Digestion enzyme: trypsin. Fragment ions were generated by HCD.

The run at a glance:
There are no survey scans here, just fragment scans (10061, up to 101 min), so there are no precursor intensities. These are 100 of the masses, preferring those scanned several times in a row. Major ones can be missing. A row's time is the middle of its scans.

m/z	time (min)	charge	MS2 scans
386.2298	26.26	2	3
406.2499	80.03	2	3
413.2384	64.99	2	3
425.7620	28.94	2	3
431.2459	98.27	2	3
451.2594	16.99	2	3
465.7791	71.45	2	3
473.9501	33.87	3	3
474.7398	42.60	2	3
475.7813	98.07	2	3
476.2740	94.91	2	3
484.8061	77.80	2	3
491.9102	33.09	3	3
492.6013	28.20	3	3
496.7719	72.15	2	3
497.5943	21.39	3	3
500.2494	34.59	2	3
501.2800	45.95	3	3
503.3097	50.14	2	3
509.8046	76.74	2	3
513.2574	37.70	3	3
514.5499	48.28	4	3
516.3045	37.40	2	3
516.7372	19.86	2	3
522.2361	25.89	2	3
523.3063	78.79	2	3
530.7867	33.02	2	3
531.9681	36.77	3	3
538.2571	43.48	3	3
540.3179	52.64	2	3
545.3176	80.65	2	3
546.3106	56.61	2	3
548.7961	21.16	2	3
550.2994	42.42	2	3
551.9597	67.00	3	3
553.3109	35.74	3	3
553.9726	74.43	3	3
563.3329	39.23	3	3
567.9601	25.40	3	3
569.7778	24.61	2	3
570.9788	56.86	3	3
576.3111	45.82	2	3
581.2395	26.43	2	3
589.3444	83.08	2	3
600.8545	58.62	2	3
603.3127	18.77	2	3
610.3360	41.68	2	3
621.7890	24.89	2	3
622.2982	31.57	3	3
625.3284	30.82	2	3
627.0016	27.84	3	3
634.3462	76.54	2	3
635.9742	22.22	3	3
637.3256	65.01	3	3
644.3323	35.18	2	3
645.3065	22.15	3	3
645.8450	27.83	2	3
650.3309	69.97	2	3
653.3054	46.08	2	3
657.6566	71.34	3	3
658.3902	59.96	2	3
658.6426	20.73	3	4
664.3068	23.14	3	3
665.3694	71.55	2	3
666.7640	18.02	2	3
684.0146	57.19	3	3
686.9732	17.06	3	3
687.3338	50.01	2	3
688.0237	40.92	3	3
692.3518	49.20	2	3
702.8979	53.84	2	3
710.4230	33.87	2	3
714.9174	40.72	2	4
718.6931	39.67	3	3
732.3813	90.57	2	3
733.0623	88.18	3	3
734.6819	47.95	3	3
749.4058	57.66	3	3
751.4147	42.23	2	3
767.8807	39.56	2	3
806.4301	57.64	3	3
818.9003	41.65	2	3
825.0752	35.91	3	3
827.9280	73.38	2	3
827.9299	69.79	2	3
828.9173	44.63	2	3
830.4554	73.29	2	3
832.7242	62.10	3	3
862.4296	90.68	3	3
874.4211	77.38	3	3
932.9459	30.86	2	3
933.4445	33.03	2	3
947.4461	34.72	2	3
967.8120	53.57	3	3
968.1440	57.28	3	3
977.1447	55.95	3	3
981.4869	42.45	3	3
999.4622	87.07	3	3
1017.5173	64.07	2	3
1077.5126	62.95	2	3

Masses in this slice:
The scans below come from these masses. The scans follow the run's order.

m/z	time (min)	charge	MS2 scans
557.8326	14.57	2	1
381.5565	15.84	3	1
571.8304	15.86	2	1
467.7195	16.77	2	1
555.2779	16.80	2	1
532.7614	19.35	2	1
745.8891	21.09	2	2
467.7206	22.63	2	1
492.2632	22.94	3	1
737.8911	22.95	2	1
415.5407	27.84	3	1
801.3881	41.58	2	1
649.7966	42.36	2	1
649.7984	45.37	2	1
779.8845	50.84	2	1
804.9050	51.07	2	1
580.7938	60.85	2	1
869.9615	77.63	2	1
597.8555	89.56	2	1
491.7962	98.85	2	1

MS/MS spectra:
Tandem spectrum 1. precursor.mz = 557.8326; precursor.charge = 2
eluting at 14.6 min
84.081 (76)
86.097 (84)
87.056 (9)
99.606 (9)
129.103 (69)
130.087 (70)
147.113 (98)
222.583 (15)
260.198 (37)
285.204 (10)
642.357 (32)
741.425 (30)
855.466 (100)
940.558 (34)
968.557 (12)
Matched peaks: 84.081 -> immonium K-NH3; 86.097 -> immonium L/I; 87.056 -> immonium N; 129.103 -> y1-H2O; 130.087 -> y1-NH3; 147.113 -> y1; 260.198 -> y2; 285.204 -> b2; 642.357 -> b5; 741.425 -> b6; 855.466 -> b7; 940.558 -> a8; 968.557 -> b8
Rank 1: KRVEEVNIK
ID confidence: confident
Other possibilities: nothing close

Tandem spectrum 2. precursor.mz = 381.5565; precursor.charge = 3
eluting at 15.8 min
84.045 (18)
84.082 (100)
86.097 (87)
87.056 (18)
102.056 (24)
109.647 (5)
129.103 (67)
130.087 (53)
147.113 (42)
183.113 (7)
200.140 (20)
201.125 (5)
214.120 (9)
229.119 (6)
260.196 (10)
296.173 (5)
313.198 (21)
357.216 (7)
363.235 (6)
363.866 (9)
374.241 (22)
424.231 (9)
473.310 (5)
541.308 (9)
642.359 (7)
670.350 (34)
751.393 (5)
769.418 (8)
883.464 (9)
Compared with scan 1, the neutral mass is about 28.00 Da heavier. The peaks in common include that scan's y1 and y2. Moved by the same mass: scan 1's b2 to 313.198, b5 to 670.350, b6 to 769.418, b7 to 883.464.
Matched peaks: 84.045 -> immonium E-H2O; 84.082 -> immonium K-NH3; 86.097 -> immonium L/I; 87.056 -> immonium N; 102.056 -> immonium E; 129.103 -> a1; 130.087 -> y1-NH3; 147.113 -> y1; 201.125 -> internal-VE-CO; 214.120 -> internal-VN; 229.119 -> internal-VE; 260.196 -> y2; 296.173 -> b2-NH3; 313.198 -> b2; 357.216 -> y3-NH3; 374.241 -> y3; 473.310 -> y4; 541.308 -> b4; 642.359 -> a5; 670.350 -> b5; 769.418 -> b6; 883.464 -> b7
Rank 1: [Formyl]-KRVEEVNIK
ID confidence: fairly confident
Other possibilities: nothing close

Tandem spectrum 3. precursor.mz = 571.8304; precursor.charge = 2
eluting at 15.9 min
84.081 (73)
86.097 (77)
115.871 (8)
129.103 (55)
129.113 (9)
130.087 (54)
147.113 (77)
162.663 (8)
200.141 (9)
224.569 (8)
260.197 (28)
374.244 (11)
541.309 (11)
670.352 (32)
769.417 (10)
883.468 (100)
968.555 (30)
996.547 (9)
Same neutral mass as scan 2, in a different charge state and at about the same time. The peaks in common include that scan's b4, b5, b6, b7, y1, y2 and y3.
Matched peaks: 84.081 -> immonium K-NH3; 86.097 -> immonium L/I; 129.103 -> a1; 129.113 -> immonium R; 130.087 -> y1-NH3; 147.113 -> y1; 260.197 -> y2; 374.244 -> y3; 541.309 -> b4; 670.352 -> b5; 769.417 -> b6; 883.468 -> b7; 968.555 -> y8-H2O; 996.547 -> b8
Rank 1: [Formyl]-KRVEEVNIK
ID confidence: leaning
Other possibilities: K[Formyl]RVEEVNIK, doubtful
The doubt is over which residue is modified.

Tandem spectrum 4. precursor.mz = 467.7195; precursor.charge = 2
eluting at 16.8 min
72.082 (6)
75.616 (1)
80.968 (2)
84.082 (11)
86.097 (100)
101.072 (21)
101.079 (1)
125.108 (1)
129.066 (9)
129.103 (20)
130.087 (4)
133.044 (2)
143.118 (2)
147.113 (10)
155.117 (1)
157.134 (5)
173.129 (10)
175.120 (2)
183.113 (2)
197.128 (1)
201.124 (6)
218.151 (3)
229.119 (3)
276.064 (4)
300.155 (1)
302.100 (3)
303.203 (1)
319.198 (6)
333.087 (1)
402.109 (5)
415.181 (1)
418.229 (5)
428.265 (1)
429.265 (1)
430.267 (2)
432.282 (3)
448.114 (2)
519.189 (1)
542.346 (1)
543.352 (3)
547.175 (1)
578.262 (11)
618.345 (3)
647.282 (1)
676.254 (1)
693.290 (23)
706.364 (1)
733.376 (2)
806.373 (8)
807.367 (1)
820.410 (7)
Matched peaks: 72.082 -> immonium V; 84.082 -> immonium K-NH3; 86.097 -> immonium L/I; 101.072 -> a2; 129.066 -> b2; 129.103 -> y1-H2O; 130.087 -> y1-NH3; 133.044 -> immonium C(cam); 147.113 -> y1; 201.124 -> internal-LD-CO; 229.119 -> internal-LD; 276.064 -> internal-DC[Carbamidomethyl]; 300.155 -> internal-ALD; 303.203 -> y3; 333.087 -> internal-C[Carbamidomethyl]S[Formyl]G; 418.229 -> y4; 448.114 -> internal-DC[Carbamidomethyl]S[Formyl]G; 578.262 -> y5; 693.290 -> y6; 806.373 -> y7
Rank 1: GALDC[Carbamidomethyl]S[Formyl]GVK
ID confidence: fairly confident
Other possibilities: nothing close

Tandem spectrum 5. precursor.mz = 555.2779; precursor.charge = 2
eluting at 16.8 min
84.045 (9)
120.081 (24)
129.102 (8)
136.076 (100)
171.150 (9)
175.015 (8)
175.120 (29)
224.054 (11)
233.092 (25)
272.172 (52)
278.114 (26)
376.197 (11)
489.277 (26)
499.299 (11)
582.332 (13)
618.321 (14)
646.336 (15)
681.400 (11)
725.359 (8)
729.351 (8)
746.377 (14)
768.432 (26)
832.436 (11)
Matched peaks: 84.045 -> immonium Q-NH3; 136.076 -> immonium Y; 175.120 -> y1; 272.172 -> y2; 278.114 -> b2; 499.299 -> y4; 646.336 -> y5; 768.432 -> y7-CH4SO; 832.436 -> y7
Rank 1: YNSVM[Oxidation]QVPR
ID confidence: confident
Other possibilities: nothing close

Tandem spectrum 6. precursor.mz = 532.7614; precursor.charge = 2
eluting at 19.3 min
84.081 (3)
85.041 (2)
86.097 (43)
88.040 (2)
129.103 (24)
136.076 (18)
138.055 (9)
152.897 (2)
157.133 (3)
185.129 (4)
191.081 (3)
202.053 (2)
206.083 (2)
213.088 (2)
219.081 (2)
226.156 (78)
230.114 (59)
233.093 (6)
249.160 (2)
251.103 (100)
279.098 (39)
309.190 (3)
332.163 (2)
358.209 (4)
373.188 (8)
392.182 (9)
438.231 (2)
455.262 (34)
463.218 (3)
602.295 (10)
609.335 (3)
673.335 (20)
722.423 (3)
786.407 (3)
Matched peaks: 84.081 -> immonium K-NH3; 86.097 -> immonium L/I; 88.040 -> a1; 136.076 -> immonium Y; 157.133 -> internal-IA-CO; 185.129 -> internal-IA; 213.088 -> y2-NH3; 219.081 -> internal-AM[Oxidation]; 226.156 -> internal-PK; 230.114 -> y2; 251.103 -> a2; 279.098 -> b2; 332.163 -> internal-IAM[Oxidation]; 358.209 -> y3; 373.188 -> internal-M[Oxidation]PK; 392.182 -> b3; 438.231 -> y4-NH3; 455.262 -> y4; 463.218 -> b4; 602.295 -> y5; 609.335 -> y6-CH4SO; 673.335 -> y6; 722.423 -> y7-CH4SO
Rank 1: DYIAM[Oxidation]PKPN
ID confidence: confident
Other possibilities: nothing close

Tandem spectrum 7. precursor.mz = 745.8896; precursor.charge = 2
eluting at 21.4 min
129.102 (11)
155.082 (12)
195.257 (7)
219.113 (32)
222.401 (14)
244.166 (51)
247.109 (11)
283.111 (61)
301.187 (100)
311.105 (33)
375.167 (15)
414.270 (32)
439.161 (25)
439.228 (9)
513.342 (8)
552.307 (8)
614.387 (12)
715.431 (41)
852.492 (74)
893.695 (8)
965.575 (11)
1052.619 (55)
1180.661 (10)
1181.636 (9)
Matched peaks: 129.102 -> y1-H2O; 155.082 -> internal-GP; 244.166 -> y2; 247.109 -> b2-CH4SO; 283.111 -> a2; 301.187 -> y3; 311.105 -> b2; 375.167 -> b3-CH4SO; 414.270 -> y4; 439.161 -> b3; 439.228 -> internal-SLHT; 513.342 -> y5; 614.387 -> y6; 715.431 -> y7; 852.492 -> y8; 965.575 -> y9; 1052.619 -> y10; 1180.661 -> y11
Rank 1: M[Oxidation]YQSLHTTVIGPK
ID confidence: confident
Other possibilities: nothing close

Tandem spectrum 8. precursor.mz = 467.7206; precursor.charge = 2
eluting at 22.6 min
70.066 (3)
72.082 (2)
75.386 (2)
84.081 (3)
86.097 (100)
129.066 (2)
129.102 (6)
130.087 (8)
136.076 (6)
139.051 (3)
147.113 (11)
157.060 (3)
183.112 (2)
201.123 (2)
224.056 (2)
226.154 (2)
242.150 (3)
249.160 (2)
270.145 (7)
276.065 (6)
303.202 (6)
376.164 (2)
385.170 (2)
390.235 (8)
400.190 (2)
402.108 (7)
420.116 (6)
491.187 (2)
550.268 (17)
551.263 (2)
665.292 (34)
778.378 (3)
Matched peaks: 72.082 -> immonium V; 84.081 -> immonium K-NH3; 86.097 -> immonium L/I; 129.066 -> a2; 129.102 -> y1-H2O; 130.087 -> y1-NH3; 139.051 -> b2-H2O; 147.113 -> y1; 157.060 -> b2; 242.150 -> a3; 270.145 -> b3; 276.065 -> internal-DC[Carbamidomethyl]; 303.202 -> y3; 385.170 -> b4; 390.235 -> y4; 420.116 -> internal-DC[Carbamidomethyl]SG; 550.268 -> y5; 665.292 -> y6; 778.378 -> y7
Rank 1: [Formyl]-GALDC[Carbamidomethyl]SGVK
ID confidence: fairly confident
Other possibilities: nothing close

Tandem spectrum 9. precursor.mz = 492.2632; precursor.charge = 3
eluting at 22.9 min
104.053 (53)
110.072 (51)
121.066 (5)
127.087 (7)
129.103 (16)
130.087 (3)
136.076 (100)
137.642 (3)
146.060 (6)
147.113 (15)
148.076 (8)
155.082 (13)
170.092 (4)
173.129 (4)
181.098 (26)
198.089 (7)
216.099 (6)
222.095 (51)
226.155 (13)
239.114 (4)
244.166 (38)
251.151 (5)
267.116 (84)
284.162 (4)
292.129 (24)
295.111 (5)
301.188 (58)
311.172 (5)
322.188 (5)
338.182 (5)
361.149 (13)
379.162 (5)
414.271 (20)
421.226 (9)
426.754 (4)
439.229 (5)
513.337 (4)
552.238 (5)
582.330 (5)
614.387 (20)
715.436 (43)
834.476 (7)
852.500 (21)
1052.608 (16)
Compared with scan 7, this peptide measures about 16.00 Da lighter. The peaks in common include that scan's y2, y3, y4, y5, y6, y7, y8 and y10. Moved by the same mass: scan 7's b2 to 295.111.
Matched peaks: 104.053 -> immonium M; 110.072 -> immonium H; 127.087 -> internal-GP-CO; 129.103 -> y1-H2O; 130.087 -> y1-NH3; 136.076 -> immonium Y; 147.113 -> y1; 155.082 -> internal-GP; 198.089 -> internal-QS-H2O; 216.099 -> internal-QS; 226.155 -> y2-H2O; 239.114 -> internal-HT; 244.166 -> y2; 251.151 -> internal-LH; 267.116 -> a2; 284.162 -> y3-NH3; 292.129 -> internal-YQ; 295.111 -> b2; 301.188 -> y3; 338.182 -> internal-SLH; 361.149 -> internal-YQS-H2O; 379.162 -> internal-YQS; 414.271 -> y4; 426.754 -> y8^2; 439.229 -> internal-SLHT; 513.337 -> y5; 582.330 -> y11-NH3^2; 614.387 -> y6; 715.436 -> y7; 834.476 -> y8-H2O; 852.500 -> y8; 1052.608 -> y10
Rank 1: MYQSLHTTVIGPK
ID confidence: confident
Other possibilities: nothing close

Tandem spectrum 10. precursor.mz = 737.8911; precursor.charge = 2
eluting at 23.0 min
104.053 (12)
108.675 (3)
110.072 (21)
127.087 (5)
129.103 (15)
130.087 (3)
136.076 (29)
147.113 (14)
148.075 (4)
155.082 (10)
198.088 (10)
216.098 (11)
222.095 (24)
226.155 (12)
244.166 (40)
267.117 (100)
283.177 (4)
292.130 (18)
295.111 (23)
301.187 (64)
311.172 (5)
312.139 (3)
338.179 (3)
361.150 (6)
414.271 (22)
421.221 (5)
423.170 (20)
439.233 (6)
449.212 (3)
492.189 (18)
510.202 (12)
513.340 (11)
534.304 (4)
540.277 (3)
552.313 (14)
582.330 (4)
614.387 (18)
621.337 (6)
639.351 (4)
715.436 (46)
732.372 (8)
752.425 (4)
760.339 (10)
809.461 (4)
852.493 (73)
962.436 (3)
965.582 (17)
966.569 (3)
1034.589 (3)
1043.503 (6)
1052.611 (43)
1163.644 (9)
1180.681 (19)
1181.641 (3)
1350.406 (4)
The same neutral mass as scan 9, in a different charge state and at about the same time. Shared peaks include scan 9's y2, y3, y4, y5, y6, y7, y8 and y10.
Matched peaks: 104.053 -> immonium M; 110.072 -> immonium H; 127.087 -> internal-GP-CO; 129.103 -> y1-H2O; 130.087 -> y1-NH3; 136.076 -> immonium Y; 147.113 -> y1; 155.082 -> internal-GP; 198.088 -> internal-QS-H2O; 216.098 -> internal-QS; 226.155 -> y2-H2O; 244.166 -> y2; 267.117 -> a2; 283.177 -> y3-H2O; 292.130 -> internal-YQ; 295.111 -> b2; 301.187 -> y3; 414.271 -> y4; 423.170 -> b3; 439.233 -> internal-SLHT; 492.189 -> b4-H2O; 510.202 -> b4; 513.340 -> y5; 582.330 -> y11-NH3^2; 614.387 -> y6; 715.436 -> y7; 760.339 -> b6; 852.493 -> y8; 962.436 -> b8; 965.582 -> y9; 1043.503 -> b9-H2O; 1052.611 -> y10; 1163.644 -> y11-NH3
Rank 1: MYQSLHTTVIGPK
ID confidence: confident
Other possibilities: nothing close

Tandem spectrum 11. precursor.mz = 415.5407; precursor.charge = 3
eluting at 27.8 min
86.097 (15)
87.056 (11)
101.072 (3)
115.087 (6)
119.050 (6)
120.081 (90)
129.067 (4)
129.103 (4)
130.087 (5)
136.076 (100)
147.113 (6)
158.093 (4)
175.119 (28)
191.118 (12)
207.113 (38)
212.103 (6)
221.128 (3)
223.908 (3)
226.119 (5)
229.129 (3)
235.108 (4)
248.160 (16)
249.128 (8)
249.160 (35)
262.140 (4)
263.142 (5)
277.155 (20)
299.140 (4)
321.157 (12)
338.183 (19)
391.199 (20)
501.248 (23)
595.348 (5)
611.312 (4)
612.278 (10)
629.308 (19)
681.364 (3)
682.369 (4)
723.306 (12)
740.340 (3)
Matched peaks: 86.097 -> immonium L/I; 87.056 -> immonium N; 101.072 -> immonium Q; 136.076 -> immonium Y; 158.093 -> y1-NH3; 175.119 -> y1; 212.103 -> internal-NP; 226.119 -> internal-PQ; 249.160 -> a2; 277.155 -> b2; 321.157 -> y2-NH3; 338.183 -> y2; 391.199 -> b3; 501.248 -> y3; 612.278 -> y4-NH3; 629.308 -> y4; 740.340 -> y5-NH3
Rank 1: YLNPQQYYR
ID confidence: confident
Other possibilities: nothing close

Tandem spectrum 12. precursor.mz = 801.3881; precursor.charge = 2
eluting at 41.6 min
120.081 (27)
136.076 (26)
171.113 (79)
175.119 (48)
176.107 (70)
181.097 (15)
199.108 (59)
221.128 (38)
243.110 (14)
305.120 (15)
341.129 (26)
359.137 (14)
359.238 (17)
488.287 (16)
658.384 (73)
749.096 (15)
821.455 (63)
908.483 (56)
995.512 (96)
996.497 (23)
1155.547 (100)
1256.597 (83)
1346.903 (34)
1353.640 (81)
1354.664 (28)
Matched peaks: 120.081 -> immonium F; 136.076 -> immonium Y; 171.113 -> internal-GI; 175.119 -> y1; 181.097 -> internal-TP-H2O; 199.108 -> internal-TP; 221.128 -> a2; 341.129 -> internal-PTC[Carbamidomethyl]-H2O; 359.137 -> internal-PTC[Carbamidomethyl]; 359.238 -> y3; 488.287 -> y4; 658.384 -> y6; 821.455 -> y7; 908.483 -> y8; 995.512 -> y9; 1155.547 -> y10; 1256.597 -> y11; 1353.640 -> y12
Rank 1: FTPTC[Carbamidomethyl]SSYGIEALR
ID confidence: confident
Other possibilities: nothing close

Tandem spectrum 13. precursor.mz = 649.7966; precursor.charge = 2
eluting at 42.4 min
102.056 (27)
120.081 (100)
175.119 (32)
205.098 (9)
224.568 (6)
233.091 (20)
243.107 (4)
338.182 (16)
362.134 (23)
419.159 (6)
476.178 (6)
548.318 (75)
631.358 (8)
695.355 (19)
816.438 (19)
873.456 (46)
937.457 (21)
Matched peaks: 102.056 -> immonium E; 120.081 -> immonium F; 175.119 -> y1; 205.098 -> a2; 233.091 -> b2; 243.107 -> internal-GGQ; 338.182 -> y2; 362.134 -> b3; 419.159 -> b4; 476.178 -> b5; 548.318 -> y4; 631.358 -> y5-CH4SO; 695.355 -> y5; 816.438 -> y7-CH4SO; 873.456 -> y8-CH4SO; 937.457 -> y8
Rank 1: [Formyl]-GFEGGQM[Oxidation]PLYR
ID confidence: fairly confident
Other possibilities: nothing close

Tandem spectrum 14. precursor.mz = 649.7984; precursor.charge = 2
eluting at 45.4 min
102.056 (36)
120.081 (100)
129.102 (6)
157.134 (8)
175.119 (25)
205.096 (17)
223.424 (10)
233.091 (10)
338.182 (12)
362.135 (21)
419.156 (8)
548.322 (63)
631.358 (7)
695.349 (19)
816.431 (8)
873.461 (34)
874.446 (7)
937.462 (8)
Same precursor as scan 13, but 3 min later. The peaks in common include scan 13's b2, b3, b4, y1, y2, y4, y5 and y8.
Matched peaks: 102.056 -> immonium E; 120.081 -> immonium F; 175.119 -> y1; 205.096 -> a2; 233.091 -> b2; 338.182 -> y2; 362.135 -> b3; 419.156 -> b4; 548.322 -> y4; 631.358 -> y5-CH4SO; 695.349 -> y5; 873.461 -> y8-CH4SO; 937.462 -> y8
Rank 1: [Formyl]-GFEGGQM[Oxidation]PLYR
ID confidence: fairly confident
Other possibilities: nothing close

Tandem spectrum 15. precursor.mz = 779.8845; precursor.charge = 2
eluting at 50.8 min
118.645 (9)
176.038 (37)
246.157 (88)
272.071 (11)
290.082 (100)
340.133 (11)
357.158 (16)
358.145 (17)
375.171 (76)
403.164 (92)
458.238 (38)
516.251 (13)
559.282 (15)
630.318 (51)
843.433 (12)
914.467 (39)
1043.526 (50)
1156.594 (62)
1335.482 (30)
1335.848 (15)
Matched peaks: 176.038 -> b1; 246.157 -> y2; 272.071 -> b2-H2O; 290.082 -> b2; 375.171 -> a3; 403.164 -> b3; 458.238 -> y4; 516.251 -> b4; 559.282 -> y5; 630.318 -> y6; 843.433 -> y8; 914.467 -> y9; 1043.526 -> y10; 1156.594 -> y11
Rank 1: [Formyl]-M[Oxidation]NIIEANVATPDAR
ID confidence: fairly confident
Other possibilities: nothing close

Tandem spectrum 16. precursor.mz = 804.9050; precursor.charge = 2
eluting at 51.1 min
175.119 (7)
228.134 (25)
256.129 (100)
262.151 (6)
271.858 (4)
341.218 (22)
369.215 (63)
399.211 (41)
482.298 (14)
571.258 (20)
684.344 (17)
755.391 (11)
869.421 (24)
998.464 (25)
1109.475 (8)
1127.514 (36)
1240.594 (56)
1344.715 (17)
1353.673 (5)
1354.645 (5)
Matched peaks: 175.119 -> y1; 228.134 -> a2; 256.129 -> b2; 262.151 -> y2; 341.218 -> a3; 369.215 -> b3; 399.211 -> y3; 482.298 -> b4; 571.258 -> y5; 684.344 -> y6; 755.391 -> y7; 869.421 -> y8; 998.464 -> y9; 1127.514 -> y10; 1240.594 -> y11; 1353.673 -> y12
Rank 1: [Formyl]-NLILEENALGDHSR
ID confidence: fairly confident
Other possibilities: nothing close

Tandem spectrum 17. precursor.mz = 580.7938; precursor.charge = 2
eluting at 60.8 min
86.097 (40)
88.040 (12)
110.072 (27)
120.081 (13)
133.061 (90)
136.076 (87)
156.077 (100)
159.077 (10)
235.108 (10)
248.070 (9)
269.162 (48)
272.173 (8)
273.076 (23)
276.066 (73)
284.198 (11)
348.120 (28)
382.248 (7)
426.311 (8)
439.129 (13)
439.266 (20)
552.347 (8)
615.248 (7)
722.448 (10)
Matched peaks: 86.097 -> immonium L/I; 88.040 -> a1; 110.072 -> immonium H; 136.076 -> immonium Y; 156.077 -> y1; 235.108 -> internal-YA; 248.070 -> a2; 269.162 -> y2; 276.066 -> b2; 284.198 -> internal-AVL; 382.248 -> y3; 439.129 -> b3; 439.266 -> y4; 552.347 -> y5; 722.448 -> y7
Rank 1: DC[Carbamidomethyl]YAVLGIIH
ID confidence: confident
Other possibilities: nothing close

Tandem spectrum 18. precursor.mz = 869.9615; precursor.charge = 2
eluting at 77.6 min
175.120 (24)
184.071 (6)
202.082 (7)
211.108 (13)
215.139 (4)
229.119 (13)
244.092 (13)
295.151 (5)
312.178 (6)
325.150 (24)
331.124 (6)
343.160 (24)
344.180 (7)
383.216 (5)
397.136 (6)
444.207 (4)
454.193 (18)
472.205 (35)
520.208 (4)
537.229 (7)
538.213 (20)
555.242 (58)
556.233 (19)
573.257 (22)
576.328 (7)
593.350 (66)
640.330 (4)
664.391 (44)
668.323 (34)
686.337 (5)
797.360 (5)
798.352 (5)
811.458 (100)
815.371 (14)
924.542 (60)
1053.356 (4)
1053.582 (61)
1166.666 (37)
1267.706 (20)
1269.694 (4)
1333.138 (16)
Matched peaks: 175.120 -> y1; 184.071 -> internal-SN-H2O; 202.082 -> internal-SN; 211.108 -> b2-H2O; 215.139 -> internal-TL; 229.119 -> b2; 244.092 -> internal-NE; 295.151 -> y2-NH3; 312.178 -> y2; 325.150 -> b3-H2O; 331.124 -> internal-SNE; 343.160 -> b3; 344.180 -> internal-ETL; 383.216 -> y3; 444.207 -> a4; 454.193 -> b4-H2O; 472.205 -> b4; 555.242 -> b5-H2O; 556.233 -> b5-NH3; 573.257 -> b5; 576.328 -> y5-NH3; 593.350 -> y5; 664.391 -> y6; 668.323 -> b6-H2O; 686.337 -> b6; 797.360 -> b7-H2O; 798.352 -> b7-NH3; 811.458 -> y7; 815.371 -> b7; 924.542 -> y8; 1053.582 -> y9; 1166.666 -> y10; 1267.706 -> y11
Rank 1: [Formyl]-ISNETLEIFAPLAHR
ID confidence: leaning
Other possibilities: IS[Formyl]NETLEIFAPLAHR, doubtful
The doubt is over which residue is modified.

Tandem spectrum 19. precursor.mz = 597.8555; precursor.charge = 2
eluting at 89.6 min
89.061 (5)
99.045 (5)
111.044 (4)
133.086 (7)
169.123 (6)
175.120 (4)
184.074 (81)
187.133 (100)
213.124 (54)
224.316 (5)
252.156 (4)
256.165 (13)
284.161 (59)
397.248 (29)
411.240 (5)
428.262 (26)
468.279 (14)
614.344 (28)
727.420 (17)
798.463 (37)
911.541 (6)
Matched peaks: 175.120 -> y1; 213.124 -> b2; 256.165 -> a3; 284.161 -> b3; 397.248 -> b4; 411.240 -> y4-NH3; 428.262 -> y4; 468.279 -> b5; 614.344 -> y5; 727.420 -> y6; 798.463 -> y7; 911.541 -> y8
Rank 1: [Formyl]-IAAIALWPVGR
ID confidence: fairly confident
Other possibilities: nothing close

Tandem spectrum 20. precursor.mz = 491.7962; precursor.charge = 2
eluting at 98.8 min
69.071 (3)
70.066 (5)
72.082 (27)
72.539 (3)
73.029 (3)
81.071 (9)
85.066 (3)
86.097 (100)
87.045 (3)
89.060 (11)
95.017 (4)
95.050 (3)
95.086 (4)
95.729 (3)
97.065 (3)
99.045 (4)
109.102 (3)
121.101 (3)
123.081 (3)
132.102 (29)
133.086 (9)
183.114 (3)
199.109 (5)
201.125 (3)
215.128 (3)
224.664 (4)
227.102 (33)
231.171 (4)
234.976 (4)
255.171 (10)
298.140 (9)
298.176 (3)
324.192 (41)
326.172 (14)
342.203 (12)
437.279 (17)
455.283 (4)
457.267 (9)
Matched peaks: 70.066 -> immonium P; 72.082 -> immonium V; 86.097 -> immonium L/I; 132.102 -> y1; 183.114 -> internal-IS-H2O; 199.109 -> internal-PE-CO; 201.125 -> internal-IS; 227.102 -> internal-PE; 231.171 -> y2; 255.171 -> b2; 298.140 -> internal-APE; 324.192 -> b3-H2O; 326.172 -> internal-PEV; 342.203 -> b3; 437.279 -> b4-H2O; 455.283 -> b4; 457.267 -> y4
Rank 1: [Formyl]-IISLAPEVL
ID confidence: fairly confident
Other possibilities: nothing close

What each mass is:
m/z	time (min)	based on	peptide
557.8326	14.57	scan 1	KRVEEVNIK
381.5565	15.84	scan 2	[Formyl]-KRVEEVNIK
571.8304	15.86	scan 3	[Formyl]-KRVEEVNIK (site uncertain)
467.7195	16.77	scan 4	GALDC[Carbamidomethyl]S[Formyl]GVK
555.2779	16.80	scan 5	YNSVM[Oxidation]QVPR
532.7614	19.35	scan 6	DYIAM[Oxidation]PKPN
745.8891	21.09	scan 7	M[Oxidation]YQSLHTTVIGPK
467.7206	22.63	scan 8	[Formyl]-GALDC[Carbamidomethyl]SGVK
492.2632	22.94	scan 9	MYQSLHTTVIGPK
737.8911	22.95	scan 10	MYQSLHTTVIGPK
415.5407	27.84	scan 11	YLNPQQYYR
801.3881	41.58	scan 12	FTPTC[Carbamidomethyl]SSYGIEALR
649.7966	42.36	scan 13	[Formyl]-GFEGGQM[Oxidation]PLYR
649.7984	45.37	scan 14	[Formyl]-GFEGGQM[Oxidation]PLYR
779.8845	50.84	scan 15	[Formyl]-M[Oxidation]NIIEANVATPDAR
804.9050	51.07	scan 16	[Formyl]-NLILEENALGDHSR
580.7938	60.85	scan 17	DC[Carbamidomethyl]YAVLGIIH
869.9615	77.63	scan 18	[Formyl]-ISNETLEIFAPLAHR (site uncertain)
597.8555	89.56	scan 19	[Formyl]-IAAIALWPVGR
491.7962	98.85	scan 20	[Formyl]-IISLAPEVL